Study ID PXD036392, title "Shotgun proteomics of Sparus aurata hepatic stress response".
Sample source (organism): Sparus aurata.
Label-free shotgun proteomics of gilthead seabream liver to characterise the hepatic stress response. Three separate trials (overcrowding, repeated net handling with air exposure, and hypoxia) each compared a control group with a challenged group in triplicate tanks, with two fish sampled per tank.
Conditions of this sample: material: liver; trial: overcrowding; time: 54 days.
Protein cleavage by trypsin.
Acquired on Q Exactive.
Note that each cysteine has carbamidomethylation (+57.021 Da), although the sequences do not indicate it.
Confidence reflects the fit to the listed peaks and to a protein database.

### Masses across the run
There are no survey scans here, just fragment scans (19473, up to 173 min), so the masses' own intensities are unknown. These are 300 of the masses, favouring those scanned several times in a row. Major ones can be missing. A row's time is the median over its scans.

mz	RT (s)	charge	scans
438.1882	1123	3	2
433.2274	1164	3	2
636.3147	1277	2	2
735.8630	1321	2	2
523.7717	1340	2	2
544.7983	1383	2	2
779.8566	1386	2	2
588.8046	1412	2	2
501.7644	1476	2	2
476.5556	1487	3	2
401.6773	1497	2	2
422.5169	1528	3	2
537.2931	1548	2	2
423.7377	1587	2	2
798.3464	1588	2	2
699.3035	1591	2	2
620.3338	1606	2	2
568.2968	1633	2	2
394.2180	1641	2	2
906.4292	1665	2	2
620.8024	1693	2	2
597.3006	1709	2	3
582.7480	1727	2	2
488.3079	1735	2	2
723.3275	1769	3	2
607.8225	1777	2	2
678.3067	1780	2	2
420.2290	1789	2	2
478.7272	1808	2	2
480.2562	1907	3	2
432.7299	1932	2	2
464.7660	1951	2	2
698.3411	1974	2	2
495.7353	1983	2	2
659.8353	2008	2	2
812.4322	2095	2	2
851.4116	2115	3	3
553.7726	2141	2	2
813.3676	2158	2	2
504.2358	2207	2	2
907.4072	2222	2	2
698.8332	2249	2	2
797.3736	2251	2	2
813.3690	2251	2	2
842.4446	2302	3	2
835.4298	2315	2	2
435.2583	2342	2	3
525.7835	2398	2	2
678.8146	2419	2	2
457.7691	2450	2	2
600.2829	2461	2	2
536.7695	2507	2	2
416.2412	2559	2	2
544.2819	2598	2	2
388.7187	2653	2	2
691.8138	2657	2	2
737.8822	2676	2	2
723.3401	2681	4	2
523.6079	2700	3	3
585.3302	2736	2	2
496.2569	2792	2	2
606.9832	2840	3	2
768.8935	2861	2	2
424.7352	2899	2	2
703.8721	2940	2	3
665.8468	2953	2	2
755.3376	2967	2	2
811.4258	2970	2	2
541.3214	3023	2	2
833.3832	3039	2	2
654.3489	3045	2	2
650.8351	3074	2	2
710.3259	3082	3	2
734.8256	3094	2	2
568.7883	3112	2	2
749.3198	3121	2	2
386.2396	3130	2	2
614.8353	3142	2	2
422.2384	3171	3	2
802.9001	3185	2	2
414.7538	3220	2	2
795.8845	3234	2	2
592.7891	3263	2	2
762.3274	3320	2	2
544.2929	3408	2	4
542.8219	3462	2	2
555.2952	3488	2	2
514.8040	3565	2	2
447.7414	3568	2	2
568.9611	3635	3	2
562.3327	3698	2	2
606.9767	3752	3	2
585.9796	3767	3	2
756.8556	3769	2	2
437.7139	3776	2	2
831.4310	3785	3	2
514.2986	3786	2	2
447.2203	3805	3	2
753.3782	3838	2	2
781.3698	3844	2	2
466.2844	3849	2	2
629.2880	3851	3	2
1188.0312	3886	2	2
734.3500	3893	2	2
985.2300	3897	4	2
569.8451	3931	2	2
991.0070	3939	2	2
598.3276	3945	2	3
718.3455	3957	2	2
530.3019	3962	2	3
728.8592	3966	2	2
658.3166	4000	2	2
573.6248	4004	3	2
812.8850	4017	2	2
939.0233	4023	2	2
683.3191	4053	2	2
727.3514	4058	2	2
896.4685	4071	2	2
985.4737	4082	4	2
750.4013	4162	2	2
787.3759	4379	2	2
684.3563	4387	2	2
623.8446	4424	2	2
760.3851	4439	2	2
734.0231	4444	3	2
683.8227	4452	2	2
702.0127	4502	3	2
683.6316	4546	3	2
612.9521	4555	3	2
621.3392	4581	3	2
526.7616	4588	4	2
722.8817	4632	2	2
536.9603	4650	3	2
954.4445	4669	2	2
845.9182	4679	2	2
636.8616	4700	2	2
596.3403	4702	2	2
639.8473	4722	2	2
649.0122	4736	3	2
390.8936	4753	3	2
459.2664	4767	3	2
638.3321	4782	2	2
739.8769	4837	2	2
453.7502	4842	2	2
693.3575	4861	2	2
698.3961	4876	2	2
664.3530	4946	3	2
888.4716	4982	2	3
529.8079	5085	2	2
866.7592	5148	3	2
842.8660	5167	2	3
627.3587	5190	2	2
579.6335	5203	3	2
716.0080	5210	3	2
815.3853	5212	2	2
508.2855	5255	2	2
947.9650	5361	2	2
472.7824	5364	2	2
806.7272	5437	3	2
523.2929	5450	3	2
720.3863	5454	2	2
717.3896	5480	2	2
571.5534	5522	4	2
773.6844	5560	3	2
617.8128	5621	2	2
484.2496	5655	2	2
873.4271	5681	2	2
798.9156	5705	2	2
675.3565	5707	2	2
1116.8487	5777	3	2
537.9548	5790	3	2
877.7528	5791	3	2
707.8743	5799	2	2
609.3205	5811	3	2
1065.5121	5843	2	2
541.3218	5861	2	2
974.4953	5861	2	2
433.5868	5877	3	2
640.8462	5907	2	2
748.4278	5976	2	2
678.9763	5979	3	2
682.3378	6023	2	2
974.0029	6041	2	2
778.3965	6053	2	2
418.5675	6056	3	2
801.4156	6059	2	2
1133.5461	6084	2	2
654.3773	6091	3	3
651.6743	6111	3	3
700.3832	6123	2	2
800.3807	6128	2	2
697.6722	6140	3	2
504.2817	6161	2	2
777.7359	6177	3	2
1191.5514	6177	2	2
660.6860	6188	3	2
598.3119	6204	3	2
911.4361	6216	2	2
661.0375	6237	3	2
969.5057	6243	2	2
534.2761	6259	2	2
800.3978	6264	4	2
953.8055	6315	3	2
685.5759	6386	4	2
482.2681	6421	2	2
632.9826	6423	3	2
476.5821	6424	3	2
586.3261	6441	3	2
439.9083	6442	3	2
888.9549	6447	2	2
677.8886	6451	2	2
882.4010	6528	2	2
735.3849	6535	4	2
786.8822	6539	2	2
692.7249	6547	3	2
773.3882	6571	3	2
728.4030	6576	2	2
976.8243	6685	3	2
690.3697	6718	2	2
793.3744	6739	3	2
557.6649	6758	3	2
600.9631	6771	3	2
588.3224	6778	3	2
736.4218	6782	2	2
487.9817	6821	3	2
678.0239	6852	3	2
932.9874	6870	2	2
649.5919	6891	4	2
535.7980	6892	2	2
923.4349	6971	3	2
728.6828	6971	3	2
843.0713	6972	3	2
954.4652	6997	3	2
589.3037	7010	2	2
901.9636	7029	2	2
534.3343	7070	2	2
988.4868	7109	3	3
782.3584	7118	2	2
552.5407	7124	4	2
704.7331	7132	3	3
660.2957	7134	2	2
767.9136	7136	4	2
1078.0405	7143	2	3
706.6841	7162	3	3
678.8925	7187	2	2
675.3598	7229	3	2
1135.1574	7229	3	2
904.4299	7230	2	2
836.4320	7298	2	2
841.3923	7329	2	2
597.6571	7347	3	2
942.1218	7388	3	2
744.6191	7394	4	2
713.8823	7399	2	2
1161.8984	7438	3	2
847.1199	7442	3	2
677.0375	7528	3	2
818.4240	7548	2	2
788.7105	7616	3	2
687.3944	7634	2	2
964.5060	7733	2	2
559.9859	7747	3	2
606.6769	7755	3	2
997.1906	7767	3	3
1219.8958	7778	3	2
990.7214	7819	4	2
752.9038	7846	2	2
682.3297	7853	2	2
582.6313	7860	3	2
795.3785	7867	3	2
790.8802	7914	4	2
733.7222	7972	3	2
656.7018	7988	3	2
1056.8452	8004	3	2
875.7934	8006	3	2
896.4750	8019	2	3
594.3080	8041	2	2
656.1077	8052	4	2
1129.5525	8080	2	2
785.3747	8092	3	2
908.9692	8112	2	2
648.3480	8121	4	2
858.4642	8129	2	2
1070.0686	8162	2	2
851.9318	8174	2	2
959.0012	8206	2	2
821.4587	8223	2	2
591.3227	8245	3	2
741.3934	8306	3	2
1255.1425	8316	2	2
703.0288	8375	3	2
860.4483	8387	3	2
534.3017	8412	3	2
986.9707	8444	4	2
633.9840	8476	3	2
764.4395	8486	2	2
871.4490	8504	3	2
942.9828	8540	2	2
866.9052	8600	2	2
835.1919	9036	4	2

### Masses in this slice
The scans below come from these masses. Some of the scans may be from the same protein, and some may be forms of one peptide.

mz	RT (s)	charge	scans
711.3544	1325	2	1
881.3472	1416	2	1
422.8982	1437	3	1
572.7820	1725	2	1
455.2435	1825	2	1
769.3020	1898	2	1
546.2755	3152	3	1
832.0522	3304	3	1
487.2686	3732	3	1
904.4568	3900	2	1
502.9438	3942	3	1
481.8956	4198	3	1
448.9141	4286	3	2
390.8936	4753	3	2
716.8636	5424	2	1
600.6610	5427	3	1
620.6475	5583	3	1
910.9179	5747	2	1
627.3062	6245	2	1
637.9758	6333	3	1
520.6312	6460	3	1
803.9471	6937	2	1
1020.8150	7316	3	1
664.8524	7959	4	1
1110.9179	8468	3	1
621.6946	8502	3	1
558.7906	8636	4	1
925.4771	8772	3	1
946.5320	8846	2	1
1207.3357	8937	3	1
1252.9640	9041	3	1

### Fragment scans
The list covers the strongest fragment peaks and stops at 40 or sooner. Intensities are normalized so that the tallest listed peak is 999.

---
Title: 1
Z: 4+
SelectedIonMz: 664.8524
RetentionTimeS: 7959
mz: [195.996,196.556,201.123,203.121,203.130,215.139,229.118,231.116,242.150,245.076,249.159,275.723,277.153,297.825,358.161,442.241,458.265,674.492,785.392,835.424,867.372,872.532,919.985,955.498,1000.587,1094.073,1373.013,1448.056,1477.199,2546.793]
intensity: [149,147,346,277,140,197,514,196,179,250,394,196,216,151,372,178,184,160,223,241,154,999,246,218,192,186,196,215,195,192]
Putative peptide: LDEIYIAGLVSHSDLDDRAIEALK
Reliability: highly likely, 90%
Labelled peaks: 201.123 is a2; 229.118 is b2; 242.150 is internal IAG; 358.161 is b3; 458.265 is y8++; 785.392 is y14++; 919.985 is y17++; 955.498 is y18++

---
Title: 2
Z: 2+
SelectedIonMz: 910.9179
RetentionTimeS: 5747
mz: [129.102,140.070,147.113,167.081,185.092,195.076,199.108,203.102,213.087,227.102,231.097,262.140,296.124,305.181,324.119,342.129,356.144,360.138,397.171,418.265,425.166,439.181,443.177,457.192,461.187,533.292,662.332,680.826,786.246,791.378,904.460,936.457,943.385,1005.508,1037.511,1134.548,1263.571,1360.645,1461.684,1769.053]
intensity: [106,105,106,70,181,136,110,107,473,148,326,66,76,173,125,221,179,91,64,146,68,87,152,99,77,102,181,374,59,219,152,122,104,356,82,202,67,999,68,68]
Putative peptide: ETETPEETLEEDISAK
Reliability: almost certain, 99%
Labelled peaks: 129.102 is y1-H2O; 147.113 is y1; 199.108 is internal TP; 203.102 is a2; 213.087 is b2-H2O; 227.102 is internal PE; 231.097 is b2; 305.181 is y3; 342.129 is b3-H2O; 356.144 is internal PEE; 360.138 is b3; 418.265 is y4; 443.177 is b4-H2O; 457.192 is internal ETPE; 461.187 is b4; 533.292 is y5; 662.332 is y6; 680.826 is y12++; 791.378 is y7; 904.460 is y8; 1005.508 is y9; 1134.548 is y10; 1360.645 is y12; 1461.684 is y13

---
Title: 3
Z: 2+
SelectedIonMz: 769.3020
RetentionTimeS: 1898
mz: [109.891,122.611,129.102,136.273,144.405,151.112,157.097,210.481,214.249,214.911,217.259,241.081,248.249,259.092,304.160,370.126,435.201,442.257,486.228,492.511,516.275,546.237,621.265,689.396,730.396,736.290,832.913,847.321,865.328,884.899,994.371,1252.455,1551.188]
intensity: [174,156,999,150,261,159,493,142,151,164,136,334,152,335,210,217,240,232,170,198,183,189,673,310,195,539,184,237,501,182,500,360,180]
Putative peptide: GVEEEEEDGEMRE
Reliability: almost certain, 99%
Labelled peaks: 129.102 is a2; 157.097 is b2; 241.081 is internal EE-H2O; 259.092 is internal EE; 304.160 is y2; 435.201 is y3; 546.237 is y4-H2O; 621.265 is y5; 736.290 is y6; 847.321 is y7-H2O; 865.328 is y7; 994.371 is y8; 1252.455 is y10

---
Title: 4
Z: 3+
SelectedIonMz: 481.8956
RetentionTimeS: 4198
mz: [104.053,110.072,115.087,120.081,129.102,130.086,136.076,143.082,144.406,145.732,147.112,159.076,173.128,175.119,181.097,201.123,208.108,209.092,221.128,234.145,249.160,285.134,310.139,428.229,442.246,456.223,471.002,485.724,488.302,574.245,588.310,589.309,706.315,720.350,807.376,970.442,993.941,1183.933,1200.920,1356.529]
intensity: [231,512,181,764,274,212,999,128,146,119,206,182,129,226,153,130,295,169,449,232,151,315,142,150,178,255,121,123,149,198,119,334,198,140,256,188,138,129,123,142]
Putative peptide: QPTFYSMAHFSK
Reliability: almost certain, 99%
Labelled peaks: 104.053 is imm. M; 110.072 is imm. H; 120.081 is imm. F; 129.102 is y1-H2O; 130.086 is y1-NH3; 136.076 is imm. Y; 147.112 is y1; 208.108 is b2-H2O; 209.092 is b2-NH3; 234.145 is y2; 285.134 is internal HF; 310.139 is b3-NH3; 456.223 is b4-H2O; 485.724 is y8++; 589.309 is y5; 706.315 is b6-H2O; 720.350 is y6; 807.376 is y7; 970.442 is y8

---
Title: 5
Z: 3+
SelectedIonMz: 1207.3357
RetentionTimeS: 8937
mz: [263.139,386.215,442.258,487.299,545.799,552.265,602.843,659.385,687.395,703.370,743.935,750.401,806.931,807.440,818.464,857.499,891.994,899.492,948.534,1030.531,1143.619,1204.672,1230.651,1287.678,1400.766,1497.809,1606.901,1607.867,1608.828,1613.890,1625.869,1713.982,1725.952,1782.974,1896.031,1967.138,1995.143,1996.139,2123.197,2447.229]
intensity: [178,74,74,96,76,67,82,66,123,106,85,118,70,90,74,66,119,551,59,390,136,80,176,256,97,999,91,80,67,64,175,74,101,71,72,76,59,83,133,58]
Putative peptide: YVFPPELDRPTLAIIGLVQPLGSIMPVSELQAR
Reliability: almost certain, 99%
Labelled peaks: 263.139 is b2; 487.299 is y4; 552.265 is internal PPELD; 703.370 is y6; 750.401 is b13++; 806.931 is b14++; 807.440 is b14++ iso1; 891.994 is b16++; 899.492 is y8; 948.534 is b17++; 1030.531 is y9; 1143.619 is y10; 1230.651 is y11; 1287.678 is y12; 1400.766 is y13; 1497.809 is y14; 1607.867 is y15-H2O; 1608.828 is y15-NH3; 1625.869 is y15; 1725.952 is b15; 1782.974 is b16; 1896.031 is b17; 1967.138 is a18; 1995.143 is b18; 1996.139 is b18 iso1; 2123.197 is b19

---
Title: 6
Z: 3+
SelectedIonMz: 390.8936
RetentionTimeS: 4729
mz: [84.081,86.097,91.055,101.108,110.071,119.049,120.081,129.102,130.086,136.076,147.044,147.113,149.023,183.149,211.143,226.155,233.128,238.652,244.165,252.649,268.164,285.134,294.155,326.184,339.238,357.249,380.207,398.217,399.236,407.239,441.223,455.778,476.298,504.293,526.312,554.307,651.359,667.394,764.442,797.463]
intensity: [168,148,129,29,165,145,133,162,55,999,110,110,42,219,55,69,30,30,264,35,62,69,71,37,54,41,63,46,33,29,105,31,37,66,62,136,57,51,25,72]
Putative peptide: YPLGVHFLPK
Reliability: almost certain, 99%
Labelled peaks: 84.081 is imm. K-NH3; 86.097 is imm. L/I; 101.108 is imm. K; 110.071 is imm. H; 120.081 is imm. F; 129.102 is y1-H2O; 130.086 is y1-NH3; 136.076 is imm. Y; 147.113 is y1; 183.149 is internal PL-CO; 211.143 is internal PL; 226.155 is y2-H2O; 233.128 is a2; 244.165 is y2; 268.164 is internal PLG; 285.134 is internal HF; 294.155 is internal GVH; 339.238 is y3-H2O; 357.249 is y3; 398.217 is internal HFL; 399.236 is y7++; 407.239 is internal LGVH; 441.223 is internal GVHF; 455.778 is y8++; 504.293 is internal PLGVH; 651.359 is internal PLGVHF; 797.463 is y7

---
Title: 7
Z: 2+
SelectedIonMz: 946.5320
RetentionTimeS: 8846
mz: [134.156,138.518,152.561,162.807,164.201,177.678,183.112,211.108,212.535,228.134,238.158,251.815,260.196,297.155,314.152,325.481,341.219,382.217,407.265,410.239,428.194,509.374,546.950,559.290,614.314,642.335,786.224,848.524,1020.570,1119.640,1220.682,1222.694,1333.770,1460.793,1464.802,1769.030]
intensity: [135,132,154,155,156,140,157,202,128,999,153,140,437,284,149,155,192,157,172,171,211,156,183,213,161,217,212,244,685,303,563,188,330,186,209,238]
Putative peptide: INLSMLTVGDGVTLAFKL
Reliability: almost certain, 99%
Labelled peaks: 211.108 is b2-NH3; 228.134 is b2; 260.196 is y2; 341.219 is b3; 407.265 is y3; 410.239 is b4-H2O; 559.290 is b5; 848.524 is y8; 1020.570 is y10; 1119.640 is y11; 1220.682 is y12; 1333.770 is y13; 1464.802 is y14

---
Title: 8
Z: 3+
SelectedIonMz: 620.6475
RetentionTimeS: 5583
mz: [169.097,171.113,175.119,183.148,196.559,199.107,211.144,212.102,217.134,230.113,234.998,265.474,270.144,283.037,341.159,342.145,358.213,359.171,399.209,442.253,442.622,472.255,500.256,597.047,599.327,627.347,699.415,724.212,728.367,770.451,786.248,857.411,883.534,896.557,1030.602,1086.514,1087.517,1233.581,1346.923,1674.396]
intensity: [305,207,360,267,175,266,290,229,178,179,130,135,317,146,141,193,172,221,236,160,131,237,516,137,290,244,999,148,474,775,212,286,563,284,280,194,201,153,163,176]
Putative peptide: TPAFPIFTQEEVTSHR
Reliability: almost certain, 99%
Labelled peaks: 171.113 is a2; 175.119 is y1; 199.107 is b2; 270.144 is b3; 358.213 is internal FPI; 399.209 is y3; 500.256 is y4; 599.327 is y5; 627.347 is b6; 728.367 is y6; 857.411 is y7; 1086.514 is y9; 1087.517 is y9 iso1; 1233.581 is y10
Another precursor seems to contribute: NPFLAPVTLNR (2+), giving 212.102 is b2; 359.171 is b3; 472.255 is b4; 699.415 is y6; 770.451 is y7; 883.534 is y8; 1030.602 is y9

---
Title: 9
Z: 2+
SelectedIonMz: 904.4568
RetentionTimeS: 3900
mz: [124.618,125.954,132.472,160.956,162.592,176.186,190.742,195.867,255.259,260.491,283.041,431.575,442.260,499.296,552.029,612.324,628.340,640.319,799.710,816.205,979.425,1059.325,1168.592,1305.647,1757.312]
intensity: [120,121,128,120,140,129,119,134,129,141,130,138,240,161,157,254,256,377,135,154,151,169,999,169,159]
Putative peptide: LFNQHPTLNDELPNR
Reliability: highly likely, 90%
Labelled peaks: 499.296 is y4; 612.324 is a5; 628.340 is y5; 640.319 is b5; 1168.592 is y10; 1305.647 is y11

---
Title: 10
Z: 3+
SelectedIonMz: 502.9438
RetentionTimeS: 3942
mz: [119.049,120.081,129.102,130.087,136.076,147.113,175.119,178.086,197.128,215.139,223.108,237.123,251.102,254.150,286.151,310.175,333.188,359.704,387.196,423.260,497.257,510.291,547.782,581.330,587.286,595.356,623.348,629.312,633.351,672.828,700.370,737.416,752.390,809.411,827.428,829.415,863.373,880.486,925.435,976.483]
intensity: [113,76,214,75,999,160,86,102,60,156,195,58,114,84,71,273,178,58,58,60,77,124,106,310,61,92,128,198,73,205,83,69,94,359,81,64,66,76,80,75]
Putative peptide: ELIREEGVASLYK
Reliability: almost certain, 99%
Labelled peaks: 129.102 is y1-H2O; 130.087 is y1-NH3; 136.076 is imm. Y; 147.113 is y1; 215.139 is a2; 286.151 is internal RE; 310.175 is y2; 423.260 is y3; 510.291 is y4; 581.330 is y5; 623.348 is b5-H2O; 737.416 is y7; 752.390 is b6-H2O; 809.411 is b7-H2O; 827.428 is b7

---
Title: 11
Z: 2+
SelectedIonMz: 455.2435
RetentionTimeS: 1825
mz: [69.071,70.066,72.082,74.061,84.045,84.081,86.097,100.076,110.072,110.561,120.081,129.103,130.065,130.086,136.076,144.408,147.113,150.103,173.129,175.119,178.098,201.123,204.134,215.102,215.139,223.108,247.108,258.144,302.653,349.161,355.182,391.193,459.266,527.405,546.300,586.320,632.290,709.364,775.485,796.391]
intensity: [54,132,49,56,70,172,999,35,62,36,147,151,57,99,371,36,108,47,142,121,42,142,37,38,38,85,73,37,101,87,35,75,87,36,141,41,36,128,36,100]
Putative peptide: ISYSGNIR
Reliability: almost certain, 99%
Labelled peaks: 86.097 is imm. L/I; 136.076 is imm. Y; 173.129 is a2; 175.119 is y1; 201.123 is b2; 355.182 is y6++; 459.266 is y4; 546.300 is y5; 709.364 is y6; 796.391 is y7

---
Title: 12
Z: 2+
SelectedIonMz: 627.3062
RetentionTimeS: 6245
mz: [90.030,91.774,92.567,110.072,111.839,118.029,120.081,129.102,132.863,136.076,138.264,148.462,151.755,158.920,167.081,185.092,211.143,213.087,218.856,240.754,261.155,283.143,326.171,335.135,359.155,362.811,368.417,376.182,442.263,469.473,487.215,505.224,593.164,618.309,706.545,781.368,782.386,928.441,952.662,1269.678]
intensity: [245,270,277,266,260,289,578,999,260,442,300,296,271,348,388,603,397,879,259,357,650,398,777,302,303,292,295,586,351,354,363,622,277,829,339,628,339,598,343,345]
Putative peptide: DPLFYLEDNK
Reliability: almost certain, 99%
Labelled peaks: 120.081 is imm. F; 129.102 is y1-H2O; 136.076 is imm. Y; 185.092 is a2; 211.143 is internal PL; 213.087 is b2; 261.155 is y2; 326.171 is b3; 359.155 is y3-NH3; 376.182 is y3; 487.215 is y4-H2O; 505.224 is y4; 618.309 is y5; 781.368 is y6; 928.441 is y7

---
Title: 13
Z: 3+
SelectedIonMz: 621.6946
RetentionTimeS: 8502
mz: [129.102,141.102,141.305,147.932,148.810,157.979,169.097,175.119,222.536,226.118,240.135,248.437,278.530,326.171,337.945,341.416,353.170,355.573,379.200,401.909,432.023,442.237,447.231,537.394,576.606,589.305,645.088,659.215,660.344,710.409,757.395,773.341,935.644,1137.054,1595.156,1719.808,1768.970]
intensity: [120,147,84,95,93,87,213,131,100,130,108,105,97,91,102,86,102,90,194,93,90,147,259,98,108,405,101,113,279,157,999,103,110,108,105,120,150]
Putative peptide: LGLPEVTLGLLPAAAGSQR
Reliability: highly likely, 90%
Labelled peaks: 141.102 is internal PA-CO; 169.097 is internal PA; 175.119 is y1; 240.135 is internal PAA; 326.171 is internal PEV; 379.200 is y8++; 447.231 is y4; 589.305 is y6; 660.344 is y7; 710.409 is b7; 757.395 is y8

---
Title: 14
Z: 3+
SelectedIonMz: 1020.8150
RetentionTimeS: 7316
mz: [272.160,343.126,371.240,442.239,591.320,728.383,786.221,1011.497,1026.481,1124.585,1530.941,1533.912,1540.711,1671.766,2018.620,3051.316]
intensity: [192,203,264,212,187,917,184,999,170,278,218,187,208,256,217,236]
Putative peptide: AISEEGDVLLAYEMNGEDIPADHGYPVR
Reliability: about even, 60%
Labelled peaks: 272.160 is b3; 371.240 is y3; 591.320 is y5; 728.383 is y6; 1011.497 is y9; 1124.585 is y10

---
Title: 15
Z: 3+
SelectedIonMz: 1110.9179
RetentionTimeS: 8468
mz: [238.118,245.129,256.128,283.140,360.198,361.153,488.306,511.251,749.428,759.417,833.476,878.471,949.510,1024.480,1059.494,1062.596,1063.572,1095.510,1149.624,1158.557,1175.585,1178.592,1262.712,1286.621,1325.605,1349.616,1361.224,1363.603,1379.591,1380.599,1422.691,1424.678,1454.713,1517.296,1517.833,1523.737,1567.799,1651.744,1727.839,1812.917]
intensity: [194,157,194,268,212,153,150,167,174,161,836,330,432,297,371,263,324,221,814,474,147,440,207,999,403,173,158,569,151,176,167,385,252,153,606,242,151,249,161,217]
Putative peptide: IANPVDGSTDRQVTITGSPASISLAEYLINAR via the M+1 peak
Reliability: highly likely, 90%
Labelled peaks: 238.118 is internal SPA-H2O; 256.128 is internal SPA; 283.140 is internal ANP; 360.198 is y3; 749.428 is y6; 759.417 is y14++; 878.471 is y7; 949.510 is y8; 1062.596 is y9; 1149.624 is y10; 1262.712 is y11; 1454.713 is b14; 1517.833 is y14; 1567.799 is b15; 1812.917 is b18

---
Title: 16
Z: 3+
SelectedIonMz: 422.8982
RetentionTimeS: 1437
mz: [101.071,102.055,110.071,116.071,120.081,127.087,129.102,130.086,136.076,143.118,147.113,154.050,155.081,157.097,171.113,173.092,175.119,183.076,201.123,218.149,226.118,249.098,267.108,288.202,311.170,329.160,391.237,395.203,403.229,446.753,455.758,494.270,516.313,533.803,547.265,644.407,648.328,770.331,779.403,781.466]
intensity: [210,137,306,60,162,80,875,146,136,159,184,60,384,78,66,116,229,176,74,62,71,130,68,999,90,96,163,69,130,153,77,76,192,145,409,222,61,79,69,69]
Putative peptide: EAGVEHKIDLR
Reliability: almost certain, 99%
Labelled peaks: 102.055 is a1; 110.071 is imm. H; 129.102 is internal GV-CO; 157.097 is internal GV; 173.092 is a2; 175.119 is y1; 183.076 is b2-H2O; 249.098 is internal EH-H2O; 267.108 is internal EH; 288.202 is y2; 391.237 is y6++; 395.203 is internal EHK; 403.229 is y3; 446.753 is y7-H2O++; 455.758 is y7++; 494.270 is internal VEHK; 516.313 is y4; 533.803 is y9++; 644.407 is y5; 781.466 is y6

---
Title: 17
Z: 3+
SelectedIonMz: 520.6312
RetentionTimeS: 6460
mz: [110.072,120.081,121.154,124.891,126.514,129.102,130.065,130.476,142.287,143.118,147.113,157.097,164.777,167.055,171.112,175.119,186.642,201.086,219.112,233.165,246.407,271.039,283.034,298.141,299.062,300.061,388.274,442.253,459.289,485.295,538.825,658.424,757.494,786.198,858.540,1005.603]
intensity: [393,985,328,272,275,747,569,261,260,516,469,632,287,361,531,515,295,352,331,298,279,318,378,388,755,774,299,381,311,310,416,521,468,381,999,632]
Putative peptide: SPEAVAFTVLRLEK
Reliability: highly likely, 90%
Labelled peaks: 120.081 is imm. F; 129.102 is y1-H2O; 147.113 is y1; 157.097 is a2; 298.141 is internal PEA; 538.825 is y9++; 658.424 is y5; 757.494 is y6; 858.540 is y7; 1005.603 is y8

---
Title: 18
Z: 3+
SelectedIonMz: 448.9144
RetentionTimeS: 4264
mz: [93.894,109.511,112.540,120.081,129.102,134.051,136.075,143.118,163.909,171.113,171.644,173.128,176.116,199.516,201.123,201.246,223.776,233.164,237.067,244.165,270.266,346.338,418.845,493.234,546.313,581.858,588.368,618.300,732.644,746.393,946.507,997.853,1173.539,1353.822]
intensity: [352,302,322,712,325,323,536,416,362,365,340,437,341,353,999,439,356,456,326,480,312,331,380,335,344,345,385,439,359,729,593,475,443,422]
Putative peptide: VADISLAEWGRK
Reliability: highly likely, 90%
Labelled peaks: 129.102 is y1-H2O; 143.118 is a2; 171.113 is b2; 546.313 is y4; 746.393 is y6; 946.507 is y8

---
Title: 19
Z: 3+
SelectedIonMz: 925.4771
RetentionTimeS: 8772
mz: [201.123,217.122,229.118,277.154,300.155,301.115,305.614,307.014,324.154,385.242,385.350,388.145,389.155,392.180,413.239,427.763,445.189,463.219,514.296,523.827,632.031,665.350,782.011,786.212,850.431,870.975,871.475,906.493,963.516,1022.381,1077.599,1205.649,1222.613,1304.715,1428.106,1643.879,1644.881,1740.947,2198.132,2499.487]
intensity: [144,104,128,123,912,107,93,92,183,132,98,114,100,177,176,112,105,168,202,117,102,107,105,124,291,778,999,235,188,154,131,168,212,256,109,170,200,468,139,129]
Putative peptide: ALDLYSDNAAPPELVEILSEDIMKK
Reliability: highly likely, 90%
Labelled peaks: 201.123 is internal LS; 229.118 is internal LD; 277.154 is internal LY; 300.155 is b3; 301.115 is internal DNA; 324.154 is internal PPE; 385.242 is a4; 388.145 is internal SDNA; 392.180 is internal DLY; 413.239 is b4; 445.189 is internal LSED; 665.350 is internal PPELVE; 850.431 is y7; 870.975 is y15++; 871.475 is y15++ iso1; 906.493 is y16++; 963.516 is y8; 1205.649 is y10; 1304.715 is y11; 1643.879 is y14; 1644.881 is y14 iso1; 1740.947 is y15

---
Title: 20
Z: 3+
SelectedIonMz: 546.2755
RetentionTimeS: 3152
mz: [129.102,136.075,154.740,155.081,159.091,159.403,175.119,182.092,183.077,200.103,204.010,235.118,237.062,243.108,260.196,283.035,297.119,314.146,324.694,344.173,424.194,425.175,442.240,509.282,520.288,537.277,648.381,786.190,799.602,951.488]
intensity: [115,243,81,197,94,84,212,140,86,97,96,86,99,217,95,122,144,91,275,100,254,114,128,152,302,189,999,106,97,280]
Putative peptide: QANQLMSTDPTRFK
Reliability: highly likely, 90%
Labelled peaks: 129.102 is y1-H2O; 182.092 is b2-H2O; 183.077 is b2-NH3; 200.103 is b2; 243.108 is internal NQ; 297.119 is b3-NH3; 314.146 is b3; 324.694 is y5++; 424.194 is b4-H2O; 425.175 is b4-NH3; 537.277 is b5-H2O; 648.381 is y5; 951.488 is y8

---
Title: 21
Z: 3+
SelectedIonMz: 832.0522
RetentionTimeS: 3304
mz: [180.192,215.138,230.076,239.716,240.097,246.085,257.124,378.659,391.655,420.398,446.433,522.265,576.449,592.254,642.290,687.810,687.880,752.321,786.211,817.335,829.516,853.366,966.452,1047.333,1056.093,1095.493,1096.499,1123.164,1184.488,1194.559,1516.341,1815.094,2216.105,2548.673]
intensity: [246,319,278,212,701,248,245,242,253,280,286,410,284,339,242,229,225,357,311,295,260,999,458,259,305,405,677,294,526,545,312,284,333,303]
Putative peptide: QQQSGGGGGSKNDVVELTDDNFNK
Reliability: highly likely, 90%
Labelled peaks: 215.138 is internal LT; 230.076 is internal ND; 240.097 is b2-NH3; 257.124 is b2; 522.265 is y4; 592.254 is b13-H2O++; 752.321 is y6; 853.366 is y7; 966.452 is y8; 1095.493 is y9; 1184.488 is b13-NH3; 1194.559 is y10

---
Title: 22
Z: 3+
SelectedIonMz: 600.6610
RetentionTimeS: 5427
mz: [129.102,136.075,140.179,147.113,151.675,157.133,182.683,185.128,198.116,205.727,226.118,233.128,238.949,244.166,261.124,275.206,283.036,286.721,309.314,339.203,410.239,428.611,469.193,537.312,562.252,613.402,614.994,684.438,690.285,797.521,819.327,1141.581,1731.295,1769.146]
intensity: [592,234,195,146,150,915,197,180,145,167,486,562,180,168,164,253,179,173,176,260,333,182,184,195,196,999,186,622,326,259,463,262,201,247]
Putative peptide: ALPYWNEEIAPQIKK
Reliability: highly likely, 90%
Labelled peaks: 129.102 is y1-H2O; 136.075 is imm. Y; 147.113 is y1; 157.133 is a2; 185.128 is b2; 275.206 is y2; 339.203 is internal PQI; 410.239 is internal IAPQ; 613.402 is y5; 684.438 is y6; 690.285 is internal PYWNE; 797.521 is y7; 819.327 is internal PYWNEE

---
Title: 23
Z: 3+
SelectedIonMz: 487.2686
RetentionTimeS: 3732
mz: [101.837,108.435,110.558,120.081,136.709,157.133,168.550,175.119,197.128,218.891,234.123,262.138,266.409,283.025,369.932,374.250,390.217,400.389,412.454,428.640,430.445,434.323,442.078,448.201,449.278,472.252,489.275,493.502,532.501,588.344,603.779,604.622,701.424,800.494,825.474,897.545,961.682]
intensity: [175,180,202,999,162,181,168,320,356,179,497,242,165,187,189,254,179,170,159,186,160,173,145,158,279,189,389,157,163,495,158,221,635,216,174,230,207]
Putative peptide: NFVDSPVIVDAKR
Reliability: almost certain, 99%
Labelled peaks: 120.081 is imm. F; 175.119 is y1; 197.128 is internal PV; 234.123 is a2; 374.250 is y3; 449.278 is y8++; 472.252 is y4-NH3; 489.275 is y4; 588.344 is y5; 701.424 is y6; 800.494 is y7; 897.545 is y8

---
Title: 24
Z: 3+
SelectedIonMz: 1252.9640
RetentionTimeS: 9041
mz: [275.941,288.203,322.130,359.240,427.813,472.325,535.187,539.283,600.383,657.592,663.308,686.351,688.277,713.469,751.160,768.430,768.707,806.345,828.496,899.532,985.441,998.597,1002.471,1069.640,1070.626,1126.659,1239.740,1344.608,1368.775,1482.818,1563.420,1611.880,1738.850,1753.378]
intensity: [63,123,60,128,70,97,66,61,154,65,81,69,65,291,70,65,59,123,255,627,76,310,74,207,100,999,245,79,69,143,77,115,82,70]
Putative peptide: WATANDFPVENVINDGSTTLEDQLGAVADLQLAIR
Reliability: highly likely, 90%
Labelled peaks: 288.203 is y2; 359.240 is y3; 472.325 is y4; 539.283 is internal PVENV; 600.383 is y5; 713.469 is y6; 806.345 is b7; 828.496 is y7; 899.532 is y8; 985.441 is b9-NH3; 998.597 is y9; 1002.471 is b9; 1069.640 is y10; 1126.659 is y11; 1239.740 is y12; 1344.608 is b12; 1482.818 is y14; 1611.880 is y15

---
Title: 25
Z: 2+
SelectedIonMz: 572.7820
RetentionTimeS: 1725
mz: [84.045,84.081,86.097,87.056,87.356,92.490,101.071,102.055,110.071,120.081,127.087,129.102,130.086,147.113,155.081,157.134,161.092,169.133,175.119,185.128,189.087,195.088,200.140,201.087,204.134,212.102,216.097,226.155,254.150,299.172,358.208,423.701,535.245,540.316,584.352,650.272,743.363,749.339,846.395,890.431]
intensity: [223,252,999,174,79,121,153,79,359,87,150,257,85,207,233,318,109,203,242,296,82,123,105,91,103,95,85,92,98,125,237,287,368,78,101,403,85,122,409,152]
Putative peptide: IANPVDGSTDR
Reliability: almost certain, 99%
Labelled peaks: 86.097 is imm. L/I; 87.056 is imm. N; 157.134 is a2; 161.092 is internal ST-CO; 175.119 is y1; 185.128 is b2; 189.087 is internal ST; 212.102 is internal NP; 299.172 is b3; 423.701 is y8++; 535.245 is y5; 650.272 is y6; 749.339 is y7; 846.395 is y8

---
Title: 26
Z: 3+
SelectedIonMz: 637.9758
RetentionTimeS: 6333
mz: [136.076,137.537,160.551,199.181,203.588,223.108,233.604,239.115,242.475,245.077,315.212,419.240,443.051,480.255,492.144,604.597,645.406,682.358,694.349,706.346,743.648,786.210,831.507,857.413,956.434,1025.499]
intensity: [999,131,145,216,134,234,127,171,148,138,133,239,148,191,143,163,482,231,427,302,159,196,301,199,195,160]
Putative peptide: HTIQVDYVSYMDEIAK
Reliability: highly likely, 90%
Labelled peaks: 136.076 is imm. Y; 239.115 is b2; 245.077 is internal DE; 480.255 is b4; 694.349 is b6; 706.346 is y6; 857.413 is b7; 956.434 is y8; 1025.499 is b9-H2O

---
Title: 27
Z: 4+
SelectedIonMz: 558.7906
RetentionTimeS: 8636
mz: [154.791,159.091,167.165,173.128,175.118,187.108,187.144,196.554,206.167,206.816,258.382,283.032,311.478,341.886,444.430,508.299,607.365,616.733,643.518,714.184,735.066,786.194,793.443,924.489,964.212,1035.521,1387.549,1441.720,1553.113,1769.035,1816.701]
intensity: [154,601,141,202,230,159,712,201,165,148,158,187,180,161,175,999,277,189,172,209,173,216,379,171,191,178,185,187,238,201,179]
Putative peptide: TLWHVLDSIDQMWVPVHR
Reliability: highly likely, 90%
Labelled peaks: 159.091 is imm. W; 175.118 is y1; 187.144 is a2; 508.299 is y4; 607.365 is y5; 793.443 is y6; 924.489 is y7; 1035.521 is y8-NH3

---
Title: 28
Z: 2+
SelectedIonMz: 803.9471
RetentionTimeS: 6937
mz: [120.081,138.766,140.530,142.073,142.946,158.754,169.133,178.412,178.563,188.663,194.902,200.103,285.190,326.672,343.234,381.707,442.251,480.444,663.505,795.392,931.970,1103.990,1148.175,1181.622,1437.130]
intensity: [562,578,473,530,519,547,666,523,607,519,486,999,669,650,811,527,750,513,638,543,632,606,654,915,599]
Putative peptide: AGALLGMSTSYIVPVK
Reliability: about even, 60%
Labelled peaks: 200.103 is b3; 343.234 is y3; 1181.622 is y11

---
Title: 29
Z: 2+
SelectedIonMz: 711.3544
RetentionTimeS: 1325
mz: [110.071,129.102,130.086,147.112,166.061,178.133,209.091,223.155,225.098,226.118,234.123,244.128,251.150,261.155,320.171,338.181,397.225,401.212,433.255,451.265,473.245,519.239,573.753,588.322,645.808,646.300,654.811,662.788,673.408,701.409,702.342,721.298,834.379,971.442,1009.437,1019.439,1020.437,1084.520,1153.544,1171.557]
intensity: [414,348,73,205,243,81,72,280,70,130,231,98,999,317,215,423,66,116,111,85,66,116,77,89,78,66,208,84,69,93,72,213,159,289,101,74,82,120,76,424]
Putative peptide: LHSIHLSDEENK
Reliability: almost certain, 99%
Labelled peaks: 110.071 is imm. H; 129.102 is y1-H2O; 130.086 is y1-NH3; 147.112 is y1; 223.155 is a2; 225.098 is internal HS; 244.128 is y2-NH3; 251.150 is b2; 261.155 is y2; 320.171 is b3-H2O; 338.181 is b3; 433.255 is b4-H2O; 451.265 is b4; 519.239 is y4; 588.322 is b5; 645.808 is y11-H2O++; 646.300 is y11-NH3++; 654.811 is y11++; 673.408 is a6; 701.409 is b6; 702.342 is precursor-H2O++; 721.298 is y6; 834.379 is y7; 971.442 is y8; 1084.520 is y9; 1153.544 is y10-H2O; 1171.557 is y10

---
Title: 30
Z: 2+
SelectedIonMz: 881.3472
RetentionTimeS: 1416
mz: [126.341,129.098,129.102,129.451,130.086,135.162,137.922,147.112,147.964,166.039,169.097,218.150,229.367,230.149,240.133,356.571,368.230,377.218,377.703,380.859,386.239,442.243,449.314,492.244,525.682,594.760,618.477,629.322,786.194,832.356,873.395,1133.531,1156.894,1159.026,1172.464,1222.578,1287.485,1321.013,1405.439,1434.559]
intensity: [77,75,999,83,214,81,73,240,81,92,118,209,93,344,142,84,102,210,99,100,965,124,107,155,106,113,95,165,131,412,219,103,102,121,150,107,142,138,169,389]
Putative peptide: KDGCDWICCLM(+15.99)CK
Reliability: about even, 55%
Labelled peaks: 129.102 is y1-H2O; 130.086 is y1-NH3; 147.112 is y1

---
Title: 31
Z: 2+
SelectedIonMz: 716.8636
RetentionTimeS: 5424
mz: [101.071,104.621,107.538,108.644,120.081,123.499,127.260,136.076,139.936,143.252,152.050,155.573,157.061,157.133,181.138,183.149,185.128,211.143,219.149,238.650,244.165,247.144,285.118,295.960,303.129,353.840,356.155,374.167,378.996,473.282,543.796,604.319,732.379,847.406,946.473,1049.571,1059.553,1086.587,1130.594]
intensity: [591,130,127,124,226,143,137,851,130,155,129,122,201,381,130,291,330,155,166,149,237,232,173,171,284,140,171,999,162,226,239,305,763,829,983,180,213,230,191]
Putative peptide: SSQAIVDGAMNALR
Reliability: almost certain, 99%
Labelled peaks: 101.071 is imm. Q; 157.061 is b2-H2O; 157.133 is internal AI-CO; 185.128 is internal AI; 285.118 is b3-H2O; 303.129 is b3; 356.155 is b4-H2O; 374.167 is b4; 473.282 is y4; 604.319 is y5; 732.379 is y7; 847.406 is y8; 946.473 is y9; 1059.553 is y10; 1130.594 is y11

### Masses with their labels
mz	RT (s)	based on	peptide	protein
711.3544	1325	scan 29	LHSIHLSDEENK	PTS
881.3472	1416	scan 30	KDGCDWICCLM(+15.99)CK (uncertain)	rbck1, if the peptide is right
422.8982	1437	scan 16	EAGVEHKIDLR	COMTD1
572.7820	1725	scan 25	IANPVDGSTDR	PCBP2
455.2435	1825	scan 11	ISYSGNIR	EHHADH
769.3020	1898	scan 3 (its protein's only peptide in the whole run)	GVEEEEEDGEMRE	SNRPF (rests on one peptide)
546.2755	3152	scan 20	QANQLMSTDPTRFK	UROC1
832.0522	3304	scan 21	QQQSGGGGGSKNDVVELTDDNFNK	PDIA6
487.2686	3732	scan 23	NFVDSPVIVDAKR	GBA1
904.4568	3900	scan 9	LFNQHPTLNDELPNR	a variant or close relative of Flavin-containing monooxygenase (A0A671V067)
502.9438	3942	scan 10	ELIREEGVASLYK	SLC25A20
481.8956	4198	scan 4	QPTFYSMAHFSK	GBA1
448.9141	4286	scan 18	VADISLAEWGRK	AHCY
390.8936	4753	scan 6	YPLGVHFLPK	AHCY
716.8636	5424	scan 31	SSQAIVDGAMNALR	PDIA6
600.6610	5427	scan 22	ALPYWNEEIAPQIKK	Phosphoglycerate mutase (A0A671YQM0)
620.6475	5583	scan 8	TPAFPIFTQEEVTSHR	SUOX
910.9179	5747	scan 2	ETETPEETLEEDISAK	Protein disulfide-isomerase (A0A671XF93)
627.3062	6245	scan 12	DPLFYLEDNK	long-chain-fatty-acid--CoA ligase (A0A671XXF9)
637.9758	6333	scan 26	HTIQVDYVSYMDEIAK	Flavin-containing monooxygenase (A0A671V067)
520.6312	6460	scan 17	SPEAVAFTVLRLEK	BSG
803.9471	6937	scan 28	AGALLGMSTSYIVPVK (uncertain)	ifi44g, if the peptide is right
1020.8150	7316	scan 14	AISEEGDVLLAYEMNGEDIPADHGYPVR (uncertain)	SUOX, if the peptide is right
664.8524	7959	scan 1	LDEIYIAGLVSHSDLDDRAIEALK	SYNCRIP
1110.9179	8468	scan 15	IANPVDGSTDRQVTITGSPASISLAEYLINAR via the M+1 peak	PCBP2
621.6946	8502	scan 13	LGLPEVTLGLLPAAAGSQR	EHHADH
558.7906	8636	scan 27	TLWHVLDSIDQMWVPVHR	Phosphoglycerate mutase (A0A671YQM0)
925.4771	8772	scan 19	ALDLYSDNAAPPELVEILSEDIMKK	PDIA6
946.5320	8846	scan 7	INLSMLTVGDGVTLAFKL	COMTD1
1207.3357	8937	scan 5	YVFPPELDRPTLAIIGLVQPLGSIMPVSELQAR	a variant or close relative of Flavin-containing monooxygenase (A0A671V067)
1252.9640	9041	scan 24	WATANDFPVENVINDGSTTLEDQLGAVADLQLAIR	gkup

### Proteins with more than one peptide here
- Scans 4 and 23: 2 peptides of Glucosylceramidase (GBA1, A0A671WHI4). These scans cover residues 422-434 and 440-451 of its 523 residues.
- Scans 5, 9 and 26: 3 peptides of Flavin-containing monooxygenase (LOC115592073, A0A671V067) or of its close relatives.
- Scans 6 and 18: 2 peptides of adenosylhomocysteinase (AHCY, A0A671UQ44). These scans cover residues 9-20 and 380-389 of its 433 residues.
- Scans 7 and 16: 2 peptides of Catechol-O-methyltransferase domain containing 1 (COMTD1, A0A671WL19). These scans cover residues 144-154 and 240-257 of its 257 residues.
- Scans 11 and 13: 2 peptides of Peroxisomal bifunctional enzyme (EHHADH, A0A671Z256). These scans cover residues 119-137 and 359-366 of its 719 residues.
- Scans 15 and 25: 2 peptides of Poly(rC) binding protein 2 (PCBP2, A0A671YCW4). These scans cover residues 284-315 of its 326 residues.
- Scans 19, 21 and 31: 3 peptides of Protein disulfide-isomerase A6 (PDIA6, A0A671WDS1). These scans cover residues 122-135, 154-177 and 270-294 of its 446 residues.
- Scans 22 and 27: 2 peptides of Phosphoglycerate mutase (LOC115596456, A0A671YQM0). These scans cover residues 66-83 and 163-177 of its 254 residues.